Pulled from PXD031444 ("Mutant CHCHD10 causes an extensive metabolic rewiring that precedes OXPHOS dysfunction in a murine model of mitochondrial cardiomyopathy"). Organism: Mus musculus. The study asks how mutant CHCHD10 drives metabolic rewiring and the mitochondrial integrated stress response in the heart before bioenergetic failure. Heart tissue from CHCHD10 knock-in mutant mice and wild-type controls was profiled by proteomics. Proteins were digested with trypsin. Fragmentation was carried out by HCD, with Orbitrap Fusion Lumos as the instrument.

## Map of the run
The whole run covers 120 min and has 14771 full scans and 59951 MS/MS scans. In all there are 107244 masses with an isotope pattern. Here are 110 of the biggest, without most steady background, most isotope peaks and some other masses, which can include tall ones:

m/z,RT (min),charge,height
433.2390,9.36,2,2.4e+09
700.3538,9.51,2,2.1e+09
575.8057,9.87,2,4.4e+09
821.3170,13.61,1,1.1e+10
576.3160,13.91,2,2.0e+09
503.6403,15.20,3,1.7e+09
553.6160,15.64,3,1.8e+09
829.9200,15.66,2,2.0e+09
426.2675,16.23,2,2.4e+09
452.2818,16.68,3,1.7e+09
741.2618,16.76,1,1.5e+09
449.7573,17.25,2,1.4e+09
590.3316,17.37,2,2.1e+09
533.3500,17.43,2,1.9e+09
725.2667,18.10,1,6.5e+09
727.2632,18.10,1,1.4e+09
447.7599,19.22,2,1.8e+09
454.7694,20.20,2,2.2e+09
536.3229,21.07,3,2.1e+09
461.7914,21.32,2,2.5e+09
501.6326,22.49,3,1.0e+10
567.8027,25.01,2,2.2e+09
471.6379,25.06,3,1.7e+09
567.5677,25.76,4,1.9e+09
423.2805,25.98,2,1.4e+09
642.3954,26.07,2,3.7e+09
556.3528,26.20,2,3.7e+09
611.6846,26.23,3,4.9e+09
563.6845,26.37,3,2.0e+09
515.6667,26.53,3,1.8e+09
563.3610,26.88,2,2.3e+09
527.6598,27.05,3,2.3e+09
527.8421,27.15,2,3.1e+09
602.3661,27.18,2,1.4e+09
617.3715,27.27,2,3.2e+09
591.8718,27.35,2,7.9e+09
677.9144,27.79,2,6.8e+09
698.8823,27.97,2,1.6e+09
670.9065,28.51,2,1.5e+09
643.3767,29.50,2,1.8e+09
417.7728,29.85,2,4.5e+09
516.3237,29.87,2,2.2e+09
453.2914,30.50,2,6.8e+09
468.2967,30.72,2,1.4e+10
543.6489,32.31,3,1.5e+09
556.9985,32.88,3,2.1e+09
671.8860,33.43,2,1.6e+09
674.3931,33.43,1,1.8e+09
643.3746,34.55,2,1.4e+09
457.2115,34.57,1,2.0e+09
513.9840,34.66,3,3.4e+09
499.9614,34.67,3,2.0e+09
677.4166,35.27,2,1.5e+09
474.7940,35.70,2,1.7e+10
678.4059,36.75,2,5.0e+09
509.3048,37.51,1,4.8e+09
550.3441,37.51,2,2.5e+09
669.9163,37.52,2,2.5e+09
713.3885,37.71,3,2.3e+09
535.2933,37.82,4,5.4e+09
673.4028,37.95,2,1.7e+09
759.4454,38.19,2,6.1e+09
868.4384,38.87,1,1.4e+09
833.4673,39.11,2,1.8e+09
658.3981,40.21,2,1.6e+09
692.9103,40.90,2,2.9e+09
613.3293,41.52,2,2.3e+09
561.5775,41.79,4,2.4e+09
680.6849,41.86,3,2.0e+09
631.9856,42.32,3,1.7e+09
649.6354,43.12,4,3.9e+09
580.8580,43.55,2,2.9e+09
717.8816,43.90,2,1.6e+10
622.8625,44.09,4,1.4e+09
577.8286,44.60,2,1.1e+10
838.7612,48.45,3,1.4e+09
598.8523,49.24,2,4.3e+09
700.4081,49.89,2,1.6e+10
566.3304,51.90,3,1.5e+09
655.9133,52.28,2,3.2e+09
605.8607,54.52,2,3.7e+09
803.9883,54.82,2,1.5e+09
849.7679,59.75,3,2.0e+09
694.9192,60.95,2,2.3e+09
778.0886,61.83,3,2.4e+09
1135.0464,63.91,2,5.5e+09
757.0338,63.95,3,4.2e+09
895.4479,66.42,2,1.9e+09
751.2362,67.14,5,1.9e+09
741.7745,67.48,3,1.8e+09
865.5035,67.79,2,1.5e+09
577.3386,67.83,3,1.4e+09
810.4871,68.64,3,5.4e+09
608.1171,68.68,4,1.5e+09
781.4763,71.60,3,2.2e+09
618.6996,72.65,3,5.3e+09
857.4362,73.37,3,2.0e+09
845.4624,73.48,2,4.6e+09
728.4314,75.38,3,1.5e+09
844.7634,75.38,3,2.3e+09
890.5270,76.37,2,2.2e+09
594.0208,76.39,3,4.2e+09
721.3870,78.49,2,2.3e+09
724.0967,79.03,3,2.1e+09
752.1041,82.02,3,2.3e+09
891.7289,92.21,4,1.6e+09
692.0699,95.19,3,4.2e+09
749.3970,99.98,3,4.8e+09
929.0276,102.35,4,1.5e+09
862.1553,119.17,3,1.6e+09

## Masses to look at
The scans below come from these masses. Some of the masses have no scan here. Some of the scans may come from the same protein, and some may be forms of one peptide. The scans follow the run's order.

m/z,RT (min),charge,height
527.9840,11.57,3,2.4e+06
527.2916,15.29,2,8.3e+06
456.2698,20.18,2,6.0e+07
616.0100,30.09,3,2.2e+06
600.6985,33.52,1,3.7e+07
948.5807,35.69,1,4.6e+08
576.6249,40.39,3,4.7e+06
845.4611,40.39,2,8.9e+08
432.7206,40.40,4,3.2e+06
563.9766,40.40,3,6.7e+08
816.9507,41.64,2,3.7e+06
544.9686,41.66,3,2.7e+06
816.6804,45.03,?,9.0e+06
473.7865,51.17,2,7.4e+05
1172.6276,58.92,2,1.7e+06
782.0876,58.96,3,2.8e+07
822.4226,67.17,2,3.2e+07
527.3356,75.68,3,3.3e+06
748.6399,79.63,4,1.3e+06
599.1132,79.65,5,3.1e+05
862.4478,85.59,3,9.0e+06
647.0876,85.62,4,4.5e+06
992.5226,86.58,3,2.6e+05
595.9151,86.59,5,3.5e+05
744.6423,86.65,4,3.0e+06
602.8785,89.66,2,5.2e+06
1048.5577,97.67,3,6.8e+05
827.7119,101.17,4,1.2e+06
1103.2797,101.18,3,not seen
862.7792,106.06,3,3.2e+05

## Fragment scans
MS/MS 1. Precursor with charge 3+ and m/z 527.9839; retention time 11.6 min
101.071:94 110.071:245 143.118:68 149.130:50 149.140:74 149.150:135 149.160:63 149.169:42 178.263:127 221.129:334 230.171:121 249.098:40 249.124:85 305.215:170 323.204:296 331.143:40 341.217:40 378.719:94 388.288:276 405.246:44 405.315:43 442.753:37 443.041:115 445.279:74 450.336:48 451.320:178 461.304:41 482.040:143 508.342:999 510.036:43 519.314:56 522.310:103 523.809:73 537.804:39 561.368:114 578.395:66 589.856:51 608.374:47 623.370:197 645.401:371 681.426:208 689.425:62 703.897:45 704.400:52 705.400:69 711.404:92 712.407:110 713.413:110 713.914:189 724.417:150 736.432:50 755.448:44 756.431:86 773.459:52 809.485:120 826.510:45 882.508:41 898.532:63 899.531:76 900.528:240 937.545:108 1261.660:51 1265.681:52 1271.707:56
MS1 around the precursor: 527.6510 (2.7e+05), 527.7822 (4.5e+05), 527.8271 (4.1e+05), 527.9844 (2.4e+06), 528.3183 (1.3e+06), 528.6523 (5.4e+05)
What each peak is: 451.32 y1 +K[TMTpro]; 508.34 y2 +G; 645.40 y3 +H; 323.20 y3^2; 773.46 y4 +Q; 445.28 y6^3 +K[TMTpro]Q; 249.12 b2 +TF; 681.43 b3 +K[TMTpro]; 341.22 b3^2; 809.49 b4 +Q; 405.25 b4^2; 937.55 b5 +Q; 537.80 b6^2 +H; 755.45 y4-18; 756.43 y4-17; 378.72 y4-17^2; 442.75 y5-17^2; 221.13 a2; 522.31 prec-17^3; 561.37 int(K[TMTpro]Q); 689.43 int(K[TMTpro]QQ); 101.07 imm(Q); 110.07 imm(H); 305.22 cleaved tag
Best hit: TFK[TMTpro]QQHGK[TMTpro] [99%]
From: Citrate synthase, mitochondrial (Cs, Q9CZU6)

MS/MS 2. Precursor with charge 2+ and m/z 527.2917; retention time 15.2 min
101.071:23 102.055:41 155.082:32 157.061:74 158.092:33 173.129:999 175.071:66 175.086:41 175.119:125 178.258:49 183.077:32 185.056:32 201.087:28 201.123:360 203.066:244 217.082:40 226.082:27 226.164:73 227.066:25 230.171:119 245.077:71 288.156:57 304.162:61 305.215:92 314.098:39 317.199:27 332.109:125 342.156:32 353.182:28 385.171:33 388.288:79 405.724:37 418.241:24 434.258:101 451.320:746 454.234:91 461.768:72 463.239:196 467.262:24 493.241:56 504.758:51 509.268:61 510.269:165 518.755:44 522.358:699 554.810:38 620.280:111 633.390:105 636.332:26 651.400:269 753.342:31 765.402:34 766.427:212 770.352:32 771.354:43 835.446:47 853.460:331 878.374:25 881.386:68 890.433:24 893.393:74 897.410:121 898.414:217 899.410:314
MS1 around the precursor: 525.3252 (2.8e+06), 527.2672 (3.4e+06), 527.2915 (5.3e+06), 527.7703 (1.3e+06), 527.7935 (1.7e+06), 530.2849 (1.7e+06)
What each peak is: 451.32 y1 +K[TMTpro]; 522.36 y2 +A; 651.40 y3 +E; 766.43 y4 +D; 853.46 y5 +S; 201.12 b2 +SL; 288.16 b3 +S; 633.39 y3-18; 835.45 y5-18; 385.17 b4-18; 173.13 a2; 175.07 int(SD-28); 183.08 int(EA-18); 185.06 int(SD-18); 201.09 int(EA); 203.07 int(SD); 217.08 int(DE-28); 227.07 int(DE-18); 245.08 int(DE); 314.10 int(SDE-18); 332.11 int(SDE); 102.06 imm(E); 305.22 cleaved tag
Best hit: SLSDEAK[TMTpro] [98%]
From: Methylmalonyl-CoA epimerase, mitochondrial (Mcee, Q9D1I5)

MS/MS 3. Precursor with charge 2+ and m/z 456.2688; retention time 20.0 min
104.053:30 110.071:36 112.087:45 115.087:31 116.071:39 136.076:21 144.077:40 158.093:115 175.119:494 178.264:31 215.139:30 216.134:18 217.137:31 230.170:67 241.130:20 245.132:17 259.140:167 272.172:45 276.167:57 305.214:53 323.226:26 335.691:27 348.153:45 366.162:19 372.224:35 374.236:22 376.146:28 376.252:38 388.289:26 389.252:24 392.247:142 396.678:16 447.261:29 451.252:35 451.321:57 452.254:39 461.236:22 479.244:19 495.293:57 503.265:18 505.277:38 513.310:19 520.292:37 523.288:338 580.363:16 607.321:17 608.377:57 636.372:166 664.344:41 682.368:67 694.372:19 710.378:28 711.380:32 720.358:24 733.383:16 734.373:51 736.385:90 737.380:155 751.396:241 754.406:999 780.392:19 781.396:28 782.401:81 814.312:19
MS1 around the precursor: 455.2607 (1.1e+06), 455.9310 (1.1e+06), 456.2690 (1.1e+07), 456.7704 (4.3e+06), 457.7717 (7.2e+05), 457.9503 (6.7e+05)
What each peak is: none made
Best hit: no reliable match

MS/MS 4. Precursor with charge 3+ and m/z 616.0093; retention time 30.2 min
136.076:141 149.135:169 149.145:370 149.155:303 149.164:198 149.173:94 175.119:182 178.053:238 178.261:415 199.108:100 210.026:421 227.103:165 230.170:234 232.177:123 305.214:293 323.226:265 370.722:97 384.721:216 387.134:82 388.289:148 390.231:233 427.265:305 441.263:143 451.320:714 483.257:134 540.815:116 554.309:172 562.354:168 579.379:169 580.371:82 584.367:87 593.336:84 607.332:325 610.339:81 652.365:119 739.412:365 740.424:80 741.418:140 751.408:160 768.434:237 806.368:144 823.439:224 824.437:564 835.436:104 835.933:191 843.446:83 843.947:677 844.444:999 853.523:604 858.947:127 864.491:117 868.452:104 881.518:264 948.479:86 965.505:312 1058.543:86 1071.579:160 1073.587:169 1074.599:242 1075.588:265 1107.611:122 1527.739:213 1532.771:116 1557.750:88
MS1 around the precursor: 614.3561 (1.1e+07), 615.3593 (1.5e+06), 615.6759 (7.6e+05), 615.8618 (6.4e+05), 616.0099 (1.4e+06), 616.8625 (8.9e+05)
What each peak is: 451.32 y1 +K[TMTpro]; 579.38 y2 +Q; 739.41 y3 +C[Carbamidomethyl]; 868.45 y4 +E; 965.51 y5 +P; 483.26 y5^2; 768.43 b4; 384.72 b4^2; 881.52 b5 +I; 441.26 b5^2; 1107.61 b7 +PE; 554.31 b7^2; 562.35 y2-17; 948.48 y5-17; 751.41 b4-17; 864.49 b5-17; 853.52 a5; 610.34 prec-17^3; 387.13 int(PEC[Carbamidomethyl]); 136.08 imm(Y); 305.21 cleaved tag
Best hit: [TMTpro]-RGYSIPEC[Carbamidomethyl]QK[TMTpro] [99%]
From: Citrate synthase, mitochondrial (Cs, Q9CZU6)

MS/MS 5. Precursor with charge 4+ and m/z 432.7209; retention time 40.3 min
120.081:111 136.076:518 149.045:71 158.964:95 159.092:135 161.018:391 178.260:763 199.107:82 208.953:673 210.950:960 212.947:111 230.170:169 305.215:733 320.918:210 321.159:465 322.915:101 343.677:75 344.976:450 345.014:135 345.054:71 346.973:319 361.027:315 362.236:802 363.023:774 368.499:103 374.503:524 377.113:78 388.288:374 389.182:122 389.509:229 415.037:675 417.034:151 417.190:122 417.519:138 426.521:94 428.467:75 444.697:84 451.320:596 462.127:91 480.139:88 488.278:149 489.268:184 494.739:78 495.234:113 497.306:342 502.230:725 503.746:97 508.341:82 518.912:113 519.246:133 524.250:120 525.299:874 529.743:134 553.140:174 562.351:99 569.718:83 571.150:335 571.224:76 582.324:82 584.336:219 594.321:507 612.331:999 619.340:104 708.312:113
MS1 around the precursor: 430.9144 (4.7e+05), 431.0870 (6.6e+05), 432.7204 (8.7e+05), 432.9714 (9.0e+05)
What each peak is: 451.32 y1 +K[TMTpro]; 502.23 y5^2; 362.24 b1 +[TMTpro]-G; 525.30 b2 +Y; 612.33 b3 +S; 562.35 y2-17; 444.70 y4-18^2; 594.32 b3-18; 497.31 a2; 584.34 a3; 428.47 prec-17^4; 553.14 int(PE[Cation:Ca]C[Carbamidomethyl]Q); 136.08 imm(Y); 305.22 cleaved tag
Best hit: [TMTpro]-GYSIPEC[Carbamidomethyl]QK[TMTpro], carrying a calcium ion in place of two protons (+37.947 Da) at an undetermined site [90%]
From: Citrate synthase, mitochondrial (Cs, Q9CZU6)

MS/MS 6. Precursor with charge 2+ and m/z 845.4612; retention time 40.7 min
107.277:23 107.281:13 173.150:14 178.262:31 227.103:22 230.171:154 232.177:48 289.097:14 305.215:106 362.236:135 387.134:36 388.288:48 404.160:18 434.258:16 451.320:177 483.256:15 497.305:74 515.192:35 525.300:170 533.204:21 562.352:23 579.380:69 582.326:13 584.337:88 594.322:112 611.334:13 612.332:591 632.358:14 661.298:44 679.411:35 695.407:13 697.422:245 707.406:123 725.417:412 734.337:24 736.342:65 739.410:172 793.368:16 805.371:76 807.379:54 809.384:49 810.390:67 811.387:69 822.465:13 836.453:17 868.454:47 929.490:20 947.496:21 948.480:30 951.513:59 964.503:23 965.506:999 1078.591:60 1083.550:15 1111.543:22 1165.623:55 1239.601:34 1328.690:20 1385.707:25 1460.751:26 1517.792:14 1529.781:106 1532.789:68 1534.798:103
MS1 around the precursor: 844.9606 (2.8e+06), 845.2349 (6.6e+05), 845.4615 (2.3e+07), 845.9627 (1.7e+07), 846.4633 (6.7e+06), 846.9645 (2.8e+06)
Relative to scan 5, this peptide measures about 37.95 Da lighter. Shared peaks include that scan's b1, b2, b3 and y1. Shifted by that mass, divided by the ion's charge: that scan's y5^2 to 483.26.
What each peak is: 451.32 y1 +K[TMTpro]; 579.38 y2 +Q; 739.41 y3 +C[Carbamidomethyl]; 868.45 y4 +E; 965.51 y5 +P; 483.26 y5^2; 1078.59 y6 +I; 1165.62 y7 +S; 1328.69 y8 +Y; 362.24 b1 +[TMTpro]-G; 525.30 b2 +Y; 612.33 b3 +S; 725.42 b4 +I; 822.47 b5 +P; 951.51 b6 +E; 1111.54 b7 +C[Carbamidomethyl]; 1239.60 b8 +Q; 562.35 y2-17; 947.50 y5-18; 948.48 y5-17; 594.32 b3-18; 707.41 b4-18; 497.31 a2; 584.34 a3; 697.42 a4; 1083.55 a7; 836.45 prec-18^2; 227.10 int(PE); 289.10 int(C[Carbamidomethyl]Q); 387.13 int(PEC[Carbamidomethyl]); 515.19 int(PEC[Carbamidomethyl]Q); 305.22 cleaved tag
Best hit: [TMTpro]-GYSIPEC[Carbamidomethyl]QK[TMTpro] [99%]
From: Citrate synthase, mitochondrial (Cs, Q9CZU6)

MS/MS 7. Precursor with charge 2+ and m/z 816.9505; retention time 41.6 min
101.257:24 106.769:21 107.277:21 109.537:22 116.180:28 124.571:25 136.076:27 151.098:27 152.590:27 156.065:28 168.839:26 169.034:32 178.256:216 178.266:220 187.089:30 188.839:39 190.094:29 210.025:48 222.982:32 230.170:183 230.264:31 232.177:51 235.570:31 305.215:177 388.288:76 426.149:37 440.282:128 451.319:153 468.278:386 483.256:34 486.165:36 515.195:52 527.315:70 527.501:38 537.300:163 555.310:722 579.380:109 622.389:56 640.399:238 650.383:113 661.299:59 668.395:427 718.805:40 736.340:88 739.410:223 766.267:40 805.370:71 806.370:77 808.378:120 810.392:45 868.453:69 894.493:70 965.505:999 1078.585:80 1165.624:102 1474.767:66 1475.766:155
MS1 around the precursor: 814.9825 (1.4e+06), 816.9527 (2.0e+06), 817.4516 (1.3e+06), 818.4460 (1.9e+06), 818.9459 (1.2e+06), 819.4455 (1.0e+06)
Relative to scan 6, this peptide measures about 57.02 Da lighter. Shared peaks include scan 6's y1, y2, y3, y4, y5, y5^2, y6 and y7. Moved by the same mass: scan 6's b2 to 468.28 (b1 here), b3 to 555.31 (b2 here), b4 to 668.40 (b3 here), b6 to 894.49 (b5 here).
What each peak is: 451.32 y1 +K[TMTpro]; 579.38 y2 +Q; 739.41 y3 +C[Carbamidomethyl]; 868.45 y4 +E; 965.51 y5 +P; 483.26 y5^2; 1078.59 y6 +I; 1165.62 y7 +S; 468.28 b1 +[TMTpro]-Y; 555.31 b2 +S; 668.40 b3 +I; 894.49 b5 +PE; 537.30 b2-18; 650.38 b3-18; 440.28 a1; 527.32 a2; 640.40 a3; 515.20 int(PEC[Carbamidomethyl]Q); 136.08 imm(Y); 305.22 cleaved tag
Best hit: [TMTpro]-YSIPEC[Carbamidomethyl]QK[TMTpro] [99%]
From: Citrate synthase, mitochondrial (Cs, Q9CZU6)

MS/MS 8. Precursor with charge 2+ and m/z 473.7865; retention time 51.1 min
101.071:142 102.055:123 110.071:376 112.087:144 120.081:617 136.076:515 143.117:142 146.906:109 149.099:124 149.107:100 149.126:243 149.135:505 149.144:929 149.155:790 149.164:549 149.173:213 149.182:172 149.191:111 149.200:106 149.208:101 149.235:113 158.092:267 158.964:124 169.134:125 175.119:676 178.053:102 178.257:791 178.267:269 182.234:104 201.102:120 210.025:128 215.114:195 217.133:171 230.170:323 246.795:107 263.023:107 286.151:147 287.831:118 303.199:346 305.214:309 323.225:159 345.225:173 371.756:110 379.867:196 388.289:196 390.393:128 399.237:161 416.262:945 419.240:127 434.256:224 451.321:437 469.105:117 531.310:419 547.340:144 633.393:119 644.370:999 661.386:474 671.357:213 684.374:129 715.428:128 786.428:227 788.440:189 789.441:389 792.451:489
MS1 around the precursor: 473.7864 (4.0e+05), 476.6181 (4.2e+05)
What each peak is: none made
Best hit: no peptide assigned

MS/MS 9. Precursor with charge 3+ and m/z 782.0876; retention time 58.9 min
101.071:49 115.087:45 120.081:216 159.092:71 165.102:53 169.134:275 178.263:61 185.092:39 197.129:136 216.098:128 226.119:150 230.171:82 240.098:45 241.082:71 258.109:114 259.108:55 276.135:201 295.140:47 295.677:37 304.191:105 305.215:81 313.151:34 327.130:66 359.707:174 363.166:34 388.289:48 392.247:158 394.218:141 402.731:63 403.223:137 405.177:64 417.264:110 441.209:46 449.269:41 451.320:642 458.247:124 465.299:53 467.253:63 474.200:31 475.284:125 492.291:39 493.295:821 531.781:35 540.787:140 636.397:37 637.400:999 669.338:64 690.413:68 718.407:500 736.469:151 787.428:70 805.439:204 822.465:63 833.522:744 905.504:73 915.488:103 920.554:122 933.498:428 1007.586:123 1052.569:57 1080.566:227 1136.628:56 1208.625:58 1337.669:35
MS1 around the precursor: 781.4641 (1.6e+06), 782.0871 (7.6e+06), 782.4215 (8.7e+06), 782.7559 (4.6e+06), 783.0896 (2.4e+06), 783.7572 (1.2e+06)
What each peak is: 451.32 y1 +K[TMTpro]; 637.40 y2 +W; 736.47 y3 +V; 833.52 y4 +P; 417.26 y4^2; 920.55 y5 +S; 1007.59 y6 +S; 1136.63 y7 +E; 392.25 b1 +[TMTpro]-S; 493.30 b2 +T; 718.41 b4 +PQ; 805.44 b5 +S; 933.50 b6 +Q; 1080.57 b7 +F; 1208.63 b8 +Q; 1337.67 b9 +E; 475.28 b2-18; 787.43 b5-18; 915.49 b6-18; 465.30 a2; 690.41 a4; 905.50 a6; 1052.57 a7; 169.13 int(PV-28); 185.09 int(SP); 197.13 int(PV); 216.10 int(QS); 226.12 int(PQ); 240.10 int(QE-18); 258.11 int(QE); 276.14 int(QF); 295.14 int(PQS-18); 313.15 int(PQS); 363.17 int(SQF); 405.18 int(FQE); 441.21 int(PQSQ); 101.07 imm(Q); 120.08 imm(F); 159.09 imm(W); 305.22 cleaved tag
Best hit: [TMTpro]-STPQSQFQESSPVWK[TMTpro] [99%]
From: Methylmalonyl-CoA epimerase, mitochondrial (Mcee, Q9D1I5)

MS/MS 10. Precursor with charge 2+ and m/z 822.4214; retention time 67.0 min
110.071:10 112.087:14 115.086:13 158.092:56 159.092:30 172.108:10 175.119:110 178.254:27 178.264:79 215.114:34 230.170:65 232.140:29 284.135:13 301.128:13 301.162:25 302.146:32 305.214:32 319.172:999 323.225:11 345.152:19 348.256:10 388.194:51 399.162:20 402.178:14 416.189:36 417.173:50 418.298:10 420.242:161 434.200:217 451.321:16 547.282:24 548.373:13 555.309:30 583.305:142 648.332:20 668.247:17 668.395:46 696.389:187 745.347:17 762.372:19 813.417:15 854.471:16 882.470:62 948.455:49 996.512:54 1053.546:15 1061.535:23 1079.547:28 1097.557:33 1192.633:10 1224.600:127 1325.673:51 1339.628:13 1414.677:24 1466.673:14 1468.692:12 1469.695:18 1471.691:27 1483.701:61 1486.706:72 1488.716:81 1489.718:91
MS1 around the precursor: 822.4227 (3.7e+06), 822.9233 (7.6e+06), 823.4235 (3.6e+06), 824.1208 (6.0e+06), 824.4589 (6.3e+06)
What each peak is: 175.12 y1 +R; 232.14 y2 +G; 319.17 y3 +S; 434.20 y4 +N[Deamidated]; 547.28 y5 +L; 648.33 y6 +T; 762.37 y7 +N; 948.46 y8 +W; 1061.54 y9 +I; 1224.60 y10 +Y; 420.24 b1 +[TMTpro]-D; 583.31 b2 +Y; 696.39 b3 +I; 882.47 b4 +W; 996.51 b5 +N; 1097.56 b6 +T; 1325.67 b8 +LN[Deamidated]; 158.09 y1-17; 215.11 y2-17; 301.16 y3-18; 302.15 y3-17; 416.19 y4-18; 417.17 y4-17; 745.35 y7-17; 1079.55 b6-18; 1192.63 b7-18; 555.31 a2; 668.40 a3; 854.47 a4; 813.42 prec-18^2; 301.13 int(WN); 402.18 int(WNT); 112.09 imm(R-17); 159.09 imm(W); 305.21 cleaved tag
Best hit: [TMTpro]-DYIWNTLN[Deamidated]SGR [99%]
From: Citrate synthase, mitochondrial (Cs, Q9CZU6)

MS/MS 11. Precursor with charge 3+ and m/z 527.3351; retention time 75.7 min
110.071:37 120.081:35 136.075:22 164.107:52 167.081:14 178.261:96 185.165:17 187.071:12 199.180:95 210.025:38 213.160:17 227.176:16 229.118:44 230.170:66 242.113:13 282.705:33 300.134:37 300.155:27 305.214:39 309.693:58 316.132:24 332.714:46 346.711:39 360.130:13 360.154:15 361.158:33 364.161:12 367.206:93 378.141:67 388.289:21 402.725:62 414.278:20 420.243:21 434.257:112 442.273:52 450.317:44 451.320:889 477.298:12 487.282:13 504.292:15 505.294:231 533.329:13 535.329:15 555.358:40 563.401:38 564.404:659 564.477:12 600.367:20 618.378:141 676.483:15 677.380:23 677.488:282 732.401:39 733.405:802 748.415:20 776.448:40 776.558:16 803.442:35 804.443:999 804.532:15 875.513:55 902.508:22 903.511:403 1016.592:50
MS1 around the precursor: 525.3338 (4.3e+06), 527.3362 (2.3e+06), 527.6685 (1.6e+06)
What each peak is: 451.32 y1 +K[TMTpro]; 564.40 y2 +I; 282.71 y2^2; 677.49 y3 +L; 776.56 y4 +V; 434.26 b1 +[TMTpro]-E; 505.29 b2 +A; 618.38 b3 +L; 733.41 b4 +D; 804.44 b5 +A; 903.51 b6 +V; 1016.59 b7 +L; 487.28 b2-18; 600.37 b3-18; 477.30 a2; 776.45 a5; 875.51 a6; 185.17 int(VL-28); 187.07 int(DA); 199.18 int(LI-28); 213.16 int(VL); 227.18 int(LI); 229.12 int(LD); 300.16 int(ALD); 305.21 cleaved tag
Best hit: [TMTpro]-EALDAVLIK[TMTpro] [99%]
From: Phosphorylase b kinase regulatory subunit alpha, skeletal muscle isoform (Phka1, P18826)

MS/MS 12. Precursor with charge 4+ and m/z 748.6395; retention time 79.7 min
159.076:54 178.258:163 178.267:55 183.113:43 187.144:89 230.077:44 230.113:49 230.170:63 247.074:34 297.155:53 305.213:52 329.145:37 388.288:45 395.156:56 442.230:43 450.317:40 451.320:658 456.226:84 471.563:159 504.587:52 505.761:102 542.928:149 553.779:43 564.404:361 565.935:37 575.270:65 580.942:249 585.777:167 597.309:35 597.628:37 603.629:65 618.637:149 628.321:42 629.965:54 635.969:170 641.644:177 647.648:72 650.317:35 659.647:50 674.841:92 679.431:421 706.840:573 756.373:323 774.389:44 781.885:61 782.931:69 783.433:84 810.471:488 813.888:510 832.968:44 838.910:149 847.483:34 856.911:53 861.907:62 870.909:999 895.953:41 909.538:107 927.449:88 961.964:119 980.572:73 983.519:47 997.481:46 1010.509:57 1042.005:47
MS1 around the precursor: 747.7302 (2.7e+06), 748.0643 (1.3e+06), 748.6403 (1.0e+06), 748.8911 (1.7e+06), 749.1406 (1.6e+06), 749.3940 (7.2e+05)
What each peak is: 451.32 y1 +K[TMTpro]; 564.40 y2 +L; 679.43 y3 +D; 810.47 y4 +M; 909.54 y5 +V; 980.57 y6 +A; 774.39 b5; 456.23 b6^2 +H; 1010.51 b7 +V; 505.76 b7^2; 585.78 b8^2 +C[Carbamidomethyl]; 706.84 b10^2 +IE; 471.56 b10^3; 756.37 b11^2 +V; 504.59 b11^3; 813.89 b12^2 +D; 542.93 b12^3; 870.91 b13^2 +N; 580.94 b13^3; 927.45 b14^2 +I; 618.64 b14^3; 647.65 b15^3 +S; 1042.01 b17^2 +AA; 861.91 b13-18^2; 961.96 b15-18^2; 997.48 b16-18^2; 159.08 int(SA); 230.08 int(DN); 230.11 int(SAA); 247.07 int(MD); 329.15 int(VDN); 442.23 int(VDNI); 305.21 cleaved tag
Best hit: [TMTpro]-AGGM[Oxidation]HHVC[Carbamidomethyl]IEVDNISAAVMDLK[TMTpro] [99%]
From: Methylmalonyl-CoA epimerase, mitochondrial (Mcee, Q9D1I5)

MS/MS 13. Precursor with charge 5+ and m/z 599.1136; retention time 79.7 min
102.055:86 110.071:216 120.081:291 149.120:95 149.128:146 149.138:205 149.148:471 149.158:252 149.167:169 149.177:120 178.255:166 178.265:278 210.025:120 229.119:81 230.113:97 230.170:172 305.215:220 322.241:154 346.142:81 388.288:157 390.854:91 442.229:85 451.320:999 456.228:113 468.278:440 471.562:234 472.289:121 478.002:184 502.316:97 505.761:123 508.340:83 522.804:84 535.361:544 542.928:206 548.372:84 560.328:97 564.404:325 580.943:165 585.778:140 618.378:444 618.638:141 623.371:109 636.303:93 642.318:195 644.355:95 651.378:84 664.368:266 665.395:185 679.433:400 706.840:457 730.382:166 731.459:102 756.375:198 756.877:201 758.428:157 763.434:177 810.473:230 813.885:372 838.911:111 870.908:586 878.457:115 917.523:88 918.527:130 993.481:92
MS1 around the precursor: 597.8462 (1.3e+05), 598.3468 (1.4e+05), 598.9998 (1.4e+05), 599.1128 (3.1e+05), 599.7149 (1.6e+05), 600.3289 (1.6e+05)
The same neutral mass as scan 12, at another charge and at about the same time. Recurring here: that scan's b12^3, b13^2, b13^3, b14^3, y1, y2, y3 and y4.
What each peak is: 451.32 y1 +K[TMTpro]; 564.40 y2 +L; 679.43 y3 +D; 810.47 y4 +M; 456.23 b6^2; 505.76 b7^2 +V; 585.78 b8^2 +C[Carbamidomethyl]; 390.85 b8^3; 642.32 b9^2 +I; 706.84 b10^2 +E; 471.56 b10^3; 756.38 b11^2 +V; 813.89 b12^2 +D; 542.93 b12^3; 870.91 b13^2 +N; 580.94 b13^3; 618.64 b14^3 +I; 472.29 b3-18; 229.12 int(EV); 230.11 int(SAA); 346.14 int(VMD); 442.23 int(VDNI); 102.06 imm(E); 110.07 imm(H); 305.22 cleaved tag; 756.88 b11^2+i
Best hit: [TMTpro]-AGGM[Oxidation]HHVC[Carbamidomethyl]IEVDNISAAVMDLK[TMTpro] [99%]
From: Methylmalonyl-CoA epimerase, mitochondrial (Mcee, Q9D1I5)

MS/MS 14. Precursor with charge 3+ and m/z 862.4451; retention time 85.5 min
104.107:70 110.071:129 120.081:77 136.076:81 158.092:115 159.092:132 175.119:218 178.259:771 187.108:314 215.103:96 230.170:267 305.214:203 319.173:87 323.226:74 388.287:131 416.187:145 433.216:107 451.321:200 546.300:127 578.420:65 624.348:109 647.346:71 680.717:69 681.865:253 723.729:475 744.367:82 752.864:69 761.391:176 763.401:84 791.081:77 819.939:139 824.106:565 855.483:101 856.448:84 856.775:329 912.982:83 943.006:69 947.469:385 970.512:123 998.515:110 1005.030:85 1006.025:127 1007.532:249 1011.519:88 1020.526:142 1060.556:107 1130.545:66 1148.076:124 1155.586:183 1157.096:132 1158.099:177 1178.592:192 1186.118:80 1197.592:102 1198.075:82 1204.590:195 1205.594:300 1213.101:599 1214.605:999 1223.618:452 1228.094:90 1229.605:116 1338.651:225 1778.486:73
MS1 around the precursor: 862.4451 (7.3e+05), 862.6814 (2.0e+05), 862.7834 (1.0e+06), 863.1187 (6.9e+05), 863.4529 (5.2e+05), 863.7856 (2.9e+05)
What each peak is: 175.12 y1 +R; 319.17 y3 +SG; 433.22 y4 +N; 546.30 y5 +L; 647.35 y6 +T; 761.39 y7 +N; 947.47 y8 +W; 1060.56 y9 +I; 1223.62 y10 +Y; 1338.65 y11 +D; 1186.12 y17^2; 791.08 y17^3; 824.11 y18^3 +V; 215.10 b2 +DV; 624.35 b8^2; 681.87 b9^2 +D; 763.40 b10^2 +Y; 819.94 b11^2 +I; 912.98 b12^2 +W; 1020.53 b14^2 +NT; 158.09 y1-17; 416.19 y4-17; 744.37 y7-17; 1205.59 y10-18; 1011.52 b14-18^2; 1197.59 b18-17^2; 187.11 a2; 856.45 prec-18^3; 856.78 prec-17^3; 136.08 imm(Y); 159.09 imm(W); 305.21 cleaved tag
Best hit: DVSDEK[TMTpro]LRDYIWNTLNSGR [99%]
From: Citrate synthase, mitochondrial (Cs, Q9CZU6)

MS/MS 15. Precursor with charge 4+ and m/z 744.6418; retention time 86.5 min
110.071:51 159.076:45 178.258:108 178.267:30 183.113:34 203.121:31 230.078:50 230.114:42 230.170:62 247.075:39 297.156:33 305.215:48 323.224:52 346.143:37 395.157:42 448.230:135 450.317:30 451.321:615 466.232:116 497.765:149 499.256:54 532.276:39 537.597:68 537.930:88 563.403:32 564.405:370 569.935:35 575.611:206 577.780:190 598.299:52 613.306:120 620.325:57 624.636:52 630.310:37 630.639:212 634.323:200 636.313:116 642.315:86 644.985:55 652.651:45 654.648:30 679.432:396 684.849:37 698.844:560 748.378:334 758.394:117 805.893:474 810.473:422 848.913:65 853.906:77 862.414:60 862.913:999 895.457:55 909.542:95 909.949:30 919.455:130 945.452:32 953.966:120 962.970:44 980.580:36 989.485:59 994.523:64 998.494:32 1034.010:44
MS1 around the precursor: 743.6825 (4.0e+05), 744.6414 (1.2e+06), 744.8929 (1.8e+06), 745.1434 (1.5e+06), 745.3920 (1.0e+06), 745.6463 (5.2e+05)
Against scan 12, this peptide measures about 15.99 Da lighter. Shared peaks include that scan's y1, y2, y3, y4, y5 and y6. Moved by the same mass, divided by the ion's charge: that scan's b5 to 758.39, b6^2 to 448.23, b7 to 994.52, b7^2 to 497.77, b8^2 to 577.78.
What each peak is: 451.32 y1 +K[TMTpro]; 564.41 y2 +L; 679.43 y3 +D; 810.47 y4 +M; 909.54 y5 +V; 980.58 y6 +A; 758.39 b5; 895.46 b6 +H; 448.23 b6^2; 994.52 b7 +V; 497.77 b7^2; 577.78 b8^2 +C[Carbamidomethyl]; 634.32 b9^2 +I; 698.84 b10^2 +E; 466.23 b10^3; 748.38 b11^2 +V; 499.26 b11^3; 805.89 b12^2 +D; 537.60 b12^3; 862.91 b13^2 +N; 575.61 b13^3; 919.46 b14^2 +I; 613.31 b14^3; 962.97 b15^2 +S; 642.32 b15^3; 998.49 b16^2 +A; 1034.01 b17^2 +A; 853.91 b13-18^2; 953.97 b15-18^2; 989.49 b16-18^2; 159.08 int(SA); 230.08 int(DN); 230.11 int(SAA); 247.08 int(MD); 346.14 int(VMD); 110.07 imm(H); 305.22 cleaved tag; 537.93 b12^3+i
Best hit: [TMTpro]-AGGMHHVC[Carbamidomethyl]IEVDNISAAVMDLK[TMTpro] [99%]
From: Methylmalonyl-CoA epimerase, mitochondrial (Mcee, Q9D1I5)

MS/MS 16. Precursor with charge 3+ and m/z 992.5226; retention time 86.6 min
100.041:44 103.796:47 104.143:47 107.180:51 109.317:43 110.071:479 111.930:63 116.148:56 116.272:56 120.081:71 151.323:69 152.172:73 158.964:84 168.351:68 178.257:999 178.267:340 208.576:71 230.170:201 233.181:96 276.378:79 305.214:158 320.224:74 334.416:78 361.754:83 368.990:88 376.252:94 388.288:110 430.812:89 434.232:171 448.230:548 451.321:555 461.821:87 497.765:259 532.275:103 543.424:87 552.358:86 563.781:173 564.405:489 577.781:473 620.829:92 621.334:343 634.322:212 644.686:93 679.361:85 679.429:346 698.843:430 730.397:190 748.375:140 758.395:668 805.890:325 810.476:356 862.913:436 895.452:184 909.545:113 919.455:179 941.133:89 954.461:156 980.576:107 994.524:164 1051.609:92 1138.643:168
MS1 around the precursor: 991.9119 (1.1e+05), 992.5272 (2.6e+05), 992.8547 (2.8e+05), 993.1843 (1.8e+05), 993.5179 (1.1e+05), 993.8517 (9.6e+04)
The same neutral mass as scan 15, at another charge and at about the same time. Recurring here: scan 15's b13^2, b14^2, y1, y2, y3, y4, y5 and y6.
What each peak is: 451.32 y1 +K[TMTpro]; 564.41 y2 +L; 679.43 y3 +D; 810.48 y4 +M; 909.55 y5 +V; 980.58 y6 +A; 1051.61 y7 +A; 1138.64 y8 +S; 376.25 b1 +[TMTpro]-A; 621.33 b4 +GGM; 758.40 b5 +H; 895.45 b6 +H; 448.23 b6^2; 994.52 b7 +V; 497.77 b7^2; 577.78 b8^2 +C[Carbamidomethyl]; 634.32 b9^2 +I; 698.84 b10^2 +E; 748.38 b11^2 +V; 805.89 b12^2 +D; 862.91 b13^2 +N; 919.46 b14^2 +I; 954.46 b15-17^2; 730.40 a5; 110.07 imm(H); 305.21 cleaved tag
Best hit: [TMTpro]-AGGMHHVC[Carbamidomethyl]IEVDNISAAVMDLK[TMTpro] [99%]
From: Methylmalonyl-CoA epimerase, mitochondrial (Mcee, Q9D1I5)

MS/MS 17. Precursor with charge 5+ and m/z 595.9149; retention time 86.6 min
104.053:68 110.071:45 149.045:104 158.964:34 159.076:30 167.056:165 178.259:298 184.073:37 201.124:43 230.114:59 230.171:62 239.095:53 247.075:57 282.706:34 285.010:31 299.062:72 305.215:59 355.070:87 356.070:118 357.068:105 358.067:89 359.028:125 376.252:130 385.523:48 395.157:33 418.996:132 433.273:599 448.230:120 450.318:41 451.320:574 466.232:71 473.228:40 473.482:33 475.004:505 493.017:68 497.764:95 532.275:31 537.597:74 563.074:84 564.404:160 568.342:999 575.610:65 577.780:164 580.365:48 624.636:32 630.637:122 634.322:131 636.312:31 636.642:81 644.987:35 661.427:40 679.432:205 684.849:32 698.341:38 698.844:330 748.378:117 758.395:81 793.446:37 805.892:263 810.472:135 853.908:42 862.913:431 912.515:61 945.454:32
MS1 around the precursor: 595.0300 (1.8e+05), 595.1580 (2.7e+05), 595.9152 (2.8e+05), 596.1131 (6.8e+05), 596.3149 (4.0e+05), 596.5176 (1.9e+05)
Same neutral mass as scan 15, in a different charge state and at about the same time. Shared peaks include scan 15's b12^2, b12^3, b13^2, b13^3, y1, y2, y3 and y4.
What each peak is: 451.32 y1 +K[TMTpro]; 564.40 y2 +L; 282.71 y2^2; 679.43 y3 +D; 810.47 y4 +M; 376.25 b1 +[TMTpro]-A; 433.27 b2 +G; 758.40 b5 +GMH; 448.23 b6^2 +H; 497.76 b7^2 +V; 577.78 b8^2 +C[Carbamidomethyl]; 385.52 b8^3; 634.32 b9^2 +I; 698.84 b10^2 +E; 466.23 b10^3; 748.38 b11^2 +V; 805.89 b12^2 +D; 537.60 b12^3; 862.91 b13^2 +N; 575.61 b13^3; 661.43 y3-18; 793.45 y4-17; 853.91 b13-18^2; 159.08 int(SA); 201.12 int(IS); 230.11 int(SAA); 247.08 int(MD); 104.05 imm(M); 110.07 imm(H); 305.22 cleaved tag
Best hit: [TMTpro]-AGGMHHVC[Carbamidomethyl]IEVDNISAAVMDLK[TMTpro] [99%]
From: Methylmalonyl-CoA epimerase, mitochondrial (Mcee, Q9D1I5)

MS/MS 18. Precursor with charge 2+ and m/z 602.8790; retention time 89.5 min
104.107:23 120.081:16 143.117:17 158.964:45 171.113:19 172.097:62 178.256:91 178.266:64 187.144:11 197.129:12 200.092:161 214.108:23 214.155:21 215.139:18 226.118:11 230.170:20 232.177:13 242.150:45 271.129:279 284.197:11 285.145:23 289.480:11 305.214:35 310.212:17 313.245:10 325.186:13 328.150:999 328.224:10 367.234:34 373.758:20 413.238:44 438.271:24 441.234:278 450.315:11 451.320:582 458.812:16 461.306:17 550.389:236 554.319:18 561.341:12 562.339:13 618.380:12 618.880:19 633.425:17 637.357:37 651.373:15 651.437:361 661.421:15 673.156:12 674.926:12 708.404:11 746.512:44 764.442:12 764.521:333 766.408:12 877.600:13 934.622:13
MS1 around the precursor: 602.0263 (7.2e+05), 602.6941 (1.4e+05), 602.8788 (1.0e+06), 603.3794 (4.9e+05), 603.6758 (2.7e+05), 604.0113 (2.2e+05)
What each peak is: none made
Best hit: not identified

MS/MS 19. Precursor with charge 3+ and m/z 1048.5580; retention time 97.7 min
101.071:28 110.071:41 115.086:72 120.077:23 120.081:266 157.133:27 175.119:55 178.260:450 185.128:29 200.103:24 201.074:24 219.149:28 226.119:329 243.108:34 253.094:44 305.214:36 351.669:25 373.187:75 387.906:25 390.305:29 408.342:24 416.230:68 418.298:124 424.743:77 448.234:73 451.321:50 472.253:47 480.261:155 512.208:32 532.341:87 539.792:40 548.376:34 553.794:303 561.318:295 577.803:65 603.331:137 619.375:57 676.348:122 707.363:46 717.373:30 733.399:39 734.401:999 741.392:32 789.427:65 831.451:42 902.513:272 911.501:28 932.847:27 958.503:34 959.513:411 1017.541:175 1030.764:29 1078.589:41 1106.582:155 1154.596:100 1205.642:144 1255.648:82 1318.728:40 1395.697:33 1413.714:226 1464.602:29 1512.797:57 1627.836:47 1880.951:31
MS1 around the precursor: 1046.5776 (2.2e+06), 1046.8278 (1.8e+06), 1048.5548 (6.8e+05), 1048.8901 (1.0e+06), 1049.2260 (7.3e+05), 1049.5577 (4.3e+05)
What each peak is: 175.12 y1 +R; 448.23 y3 +C[Carbamidomethyl]L; 561.32 y4 +I; 676.35 y5 +D; 789.43 y6 +L; 902.51 y7 +L; 1017.54 y8 +D; 1154.60 y9 +H; 577.80 y9^2; 1255.65 y10 +T; 1413.71 y12 +GT; 707.36 y12^2; 1512.80 y13 +V; 418.30 b1 +[TMTpro]-L; 532.34 b2 +N; 619.38 b3 +S; 734.40 b4 +D; 831.45 b5 +P; 959.51 b6 +Q; 1106.58 b7 +F; 1205.64 b8 +V; 1318.73 b9 +L; 1395.70 y12-18; 717.37 b4-17; 390.31 a1; 1078.59 a7; 157.13 int(LA-28); 185.13 int(LA); 200.10 int(AQ); 226.12 int(PQ); 243.11 int(QN); 253.09 int(HD); 373.19 int(PQF); 472.25 int(PQFV); 101.07 imm(Q); 110.07 imm(H); 120.08 imm(F); 305.21 cleaved tag
Best hit: [TMTpro]-LNSDPQFVLAQNVGTTHDLLDIC[Carbamidomethyl]LR [99%]
From: Bleomycin hydrolase (Blmh, Q8R016)

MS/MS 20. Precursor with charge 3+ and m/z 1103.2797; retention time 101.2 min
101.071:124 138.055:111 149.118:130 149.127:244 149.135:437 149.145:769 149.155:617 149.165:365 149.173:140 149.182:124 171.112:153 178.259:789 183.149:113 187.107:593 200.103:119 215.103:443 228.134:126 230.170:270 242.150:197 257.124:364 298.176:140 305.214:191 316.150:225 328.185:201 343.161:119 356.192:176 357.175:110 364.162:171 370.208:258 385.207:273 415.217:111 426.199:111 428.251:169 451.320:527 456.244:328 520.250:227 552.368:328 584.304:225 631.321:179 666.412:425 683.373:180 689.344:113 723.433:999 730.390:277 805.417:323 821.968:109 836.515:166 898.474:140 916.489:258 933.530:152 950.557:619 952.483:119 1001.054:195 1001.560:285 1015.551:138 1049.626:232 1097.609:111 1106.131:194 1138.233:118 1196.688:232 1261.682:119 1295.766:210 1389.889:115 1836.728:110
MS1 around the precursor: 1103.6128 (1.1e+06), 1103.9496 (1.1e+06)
What each peak is: 451.32 y1 +K[TMTpro]; 552.37 y2 +T; 666.41 y3 +N; 723.43 y4 +G; 836.52 y5 +L; 950.56 y6 +N; 1049.63 y7 +V; 1196.69 y8 +F; 1295.77 y9 +V; 1001.05 y16^2; 1106.13 y18^2 +PL; 215.10 b2 +DV; 328.19 b3 +L; 385.21 b4 +G; 456.24 b5 +A; 584.30 b6 +Q; 683.37 b7 +V; 933.53 y6-17; 187.11 a2; 428.25 a5; 1097.61 prec-17^3; 171.11 int(LG); 200.10 int(AQ); 228.13 int(QV); 242.15 int(LGA); 257.12 int(GAQ); 316.15 int(VSE); 356.19 int(GAQV); 364.16 int(PEH); 370.21 int(LGAQ); 415.22 int(VSEV); 520.25 int(PEHGV); 631.32 int(PLPEHG); 101.07 imm(Q); 305.21 cleaved tag; 1001.56 y16^2+i
Best hit: DVLGAQVSEVVPLPEHGVSVVFVNLGNTK[TMTpro] [99%]
From: Methylmalonyl-CoA epimerase, mitochondrial (Mcee, Q9D1I5)

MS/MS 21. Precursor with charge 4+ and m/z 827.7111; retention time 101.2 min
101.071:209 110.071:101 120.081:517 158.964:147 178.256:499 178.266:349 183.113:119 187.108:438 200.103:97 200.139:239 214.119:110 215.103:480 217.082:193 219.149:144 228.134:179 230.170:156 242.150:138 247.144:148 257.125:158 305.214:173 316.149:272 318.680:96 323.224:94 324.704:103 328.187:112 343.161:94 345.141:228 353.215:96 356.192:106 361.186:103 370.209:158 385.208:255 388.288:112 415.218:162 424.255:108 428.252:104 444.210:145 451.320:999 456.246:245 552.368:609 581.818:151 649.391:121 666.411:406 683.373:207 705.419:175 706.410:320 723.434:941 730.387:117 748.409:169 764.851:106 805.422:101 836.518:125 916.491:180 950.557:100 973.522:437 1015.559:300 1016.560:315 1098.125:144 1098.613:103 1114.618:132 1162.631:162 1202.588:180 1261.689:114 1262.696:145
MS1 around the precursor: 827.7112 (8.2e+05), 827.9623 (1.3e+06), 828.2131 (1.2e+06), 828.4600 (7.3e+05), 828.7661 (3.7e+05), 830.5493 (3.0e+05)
Same neutral mass as scan 20, in a different charge state and at about the same time. The peaks in common include that scan's b5, b7, y1, y2, y3, y4, y5 and y6.
What each peak is: 451.32 y1 +K[TMTpro]; 552.37 y2 +T; 666.41 y3 +N; 723.43 y4 +G; 836.52 y5 +L; 950.56 y6 +N; 215.10 b2 +DV; 328.19 b3 +L; 385.21 b4 +G; 456.25 b5 +A; 683.37 b7 +QV; 649.39 y3-17; 324.70 y3-18^2; 705.42 y4-18; 706.41 y4-17; 353.22 y4-18^2; 187.11 a2; 428.25 a5; 200.10 int(AQ); 200.14 int(QV-28); 214.12 int(VN); 217.08 int(SE); 219.15 int(VF-28); 228.13 int(QV); 242.15 int(LGA); 247.14 int(VF); 257.13 int(GAQ); 316.15 int(VSE); 356.19 int(GAQV); 361.19 int(FVN); 370.21 int(LGAQ); 415.22 int(VSEV); 444.21 int(QVSE); 101.07 imm(Q); 110.07 imm(H); 120.08 imm(F); 305.21 cleaved tag
Best hit: DVLGAQVSEVVPLPEHGVSVVFVNLGNTK[TMTpro] [90%]
From: Methylmalonyl-CoA epimerase, mitochondrial (Mcee, Q9D1I5)

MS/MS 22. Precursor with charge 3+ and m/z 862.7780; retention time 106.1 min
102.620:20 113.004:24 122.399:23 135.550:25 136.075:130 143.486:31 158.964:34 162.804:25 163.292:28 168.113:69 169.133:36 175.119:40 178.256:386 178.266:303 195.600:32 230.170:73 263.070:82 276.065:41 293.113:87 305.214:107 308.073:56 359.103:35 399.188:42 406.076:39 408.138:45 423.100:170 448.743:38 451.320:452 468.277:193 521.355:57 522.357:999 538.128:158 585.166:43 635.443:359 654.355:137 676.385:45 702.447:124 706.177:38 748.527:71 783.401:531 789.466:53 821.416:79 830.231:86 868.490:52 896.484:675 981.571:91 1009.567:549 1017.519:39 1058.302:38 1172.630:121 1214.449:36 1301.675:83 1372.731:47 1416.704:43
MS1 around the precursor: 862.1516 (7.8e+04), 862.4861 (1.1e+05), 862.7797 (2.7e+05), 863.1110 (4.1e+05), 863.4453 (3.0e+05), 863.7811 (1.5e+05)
What each peak is: 451.32 y1 +K[TMTpro]; 522.36 y2 +A; 635.44 y3 +I; 748.53 y4 +L; 468.28 b1 +[TMTpro]-Y; 654.36 b2 +W; 783.40 b3 +E; 896.48 b4 +L; 1009.57 b5 +I; 1172.63 b6 +Y; 1301.68 b7 +E; 1416.70 b8 +D; 868.49 a4; 981.57 a5; 263.07 int(M[Oxidation]D); 276.07 int(DC[Carbamidomethyl]); 293.11 int(YE); 308.07 int(C[Carbamidomethyl]M[Oxidation]); 408.14 int(YED); 423.10 int(DC[Carbamidomethyl]M[Oxidation]); 538.13 int(DC[Carbamidomethyl]M[Oxidation]D); 136.08 imm(Y); 305.21 cleaved tag
Best hit: [TMTpro]-YWELIYEDC[Carbamidomethyl]M[Oxidation]DLIAK[TMTpro] [99%]
From: Citrate synthase, mitochondrial (Cs, Q9CZU6)

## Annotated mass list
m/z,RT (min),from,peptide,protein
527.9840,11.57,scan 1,TFK[TMTpro]QQHGK[TMTpro],Cs
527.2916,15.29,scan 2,SLSDEAK[TMTpro],Mcee
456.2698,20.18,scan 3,no label,-
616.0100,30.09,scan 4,[TMTpro]-RGYSIPEC[Carbamidomethyl]QK[TMTpro],Cs
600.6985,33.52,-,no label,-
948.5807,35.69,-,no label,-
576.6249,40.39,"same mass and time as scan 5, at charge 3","[TMTpro]-GYSIPEC[Carbamidomethyl]QK[TMTpro] and a calcium ion in place of two protons (+37.947 Da), position not fixed by the fragments",Cs
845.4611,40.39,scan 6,[TMTpro]-GYSIPEC[Carbamidomethyl]QK[TMTpro],Cs
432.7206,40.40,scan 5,[TMTpro]-GYSIPEC[Carbamidomethyl]QK[TMTpro] + a calcium ion in place of two protons (+37.947 Da) (site open),Cs
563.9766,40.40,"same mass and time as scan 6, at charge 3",[TMTpro]-GYSIPEC[Carbamidomethyl]QK[TMTpro],Cs
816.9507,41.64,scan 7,[TMTpro]-YSIPEC[Carbamidomethyl]QK[TMTpro],Cs
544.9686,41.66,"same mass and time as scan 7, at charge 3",[TMTpro]-YSIPEC[Carbamidomethyl]QK[TMTpro],Cs
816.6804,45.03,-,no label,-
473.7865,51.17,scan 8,no label,-
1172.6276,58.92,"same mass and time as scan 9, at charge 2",[TMTpro]-STPQSQFQESSPVWK[TMTpro],Mcee
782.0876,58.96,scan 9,[TMTpro]-STPQSQFQESSPVWK[TMTpro],Mcee
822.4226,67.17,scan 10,[TMTpro]-DYIWNTLN[Deamidated]SGR,Cs
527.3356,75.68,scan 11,[TMTpro]-EALDAVLIK[TMTpro],Phka1
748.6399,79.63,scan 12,[TMTpro]-AGGM[Oxidation]HHVC[Carbamidomethyl]IEVDNISAAVMDLK[TMTpro],Mcee
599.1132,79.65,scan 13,[TMTpro]-AGGM[Oxidation]HHVC[Carbamidomethyl]IEVDNISAAVMDLK[TMTpro],Mcee
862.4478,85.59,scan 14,DVSDEK[TMTpro]LRDYIWNTLNSGR,Cs
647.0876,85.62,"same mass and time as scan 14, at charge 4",DVSDEK[TMTpro]LRDYIWNTLNSGR,Cs
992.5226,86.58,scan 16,[TMTpro]-AGGMHHVC[Carbamidomethyl]IEVDNISAAVMDLK[TMTpro],Mcee
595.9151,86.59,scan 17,[TMTpro]-AGGMHHVC[Carbamidomethyl]IEVDNISAAVMDLK[TMTpro],Mcee
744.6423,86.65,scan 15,[TMTpro]-AGGMHHVC[Carbamidomethyl]IEVDNISAAVMDLK[TMTpro],Mcee
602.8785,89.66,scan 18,no label,-
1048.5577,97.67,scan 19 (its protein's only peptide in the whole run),[TMTpro]-LNSDPQFVLAQNVGTTHDLLDIC[Carbamidomethyl]LR,Blmh (rests on one peptide)
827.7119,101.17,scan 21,DVLGAQVSEVVPLPEHGVSVVFVNLGNTK[TMTpro],Mcee
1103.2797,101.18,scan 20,DVLGAQVSEVVPLPEHGVSVVFVNLGNTK[TMTpro],Mcee
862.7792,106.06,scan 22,[TMTpro]-YWELIYEDC[Carbamidomethyl]M[Oxidation]DLIAK[TMTpro],Cs

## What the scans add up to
- Scans 1, 4, 5, 6, 7, 10, 14 and 22: 7 peptides of Citrate synthase, mitochondrial (Cs, Q9CZU6). These scans cover residues 50-57, 94-103, 194-208 and 322-340 of its 464 residues.
- Scans 2, 9, 12, 13, 15, 16, 17, 20 and 21: 4 peptides of Methylmalonyl-CoA epimerase, mitochondrial (Mcee, Q9D1I5). These scans cover residues 32-46, 69-97, 119-140 and 146-152 of its 178 residues.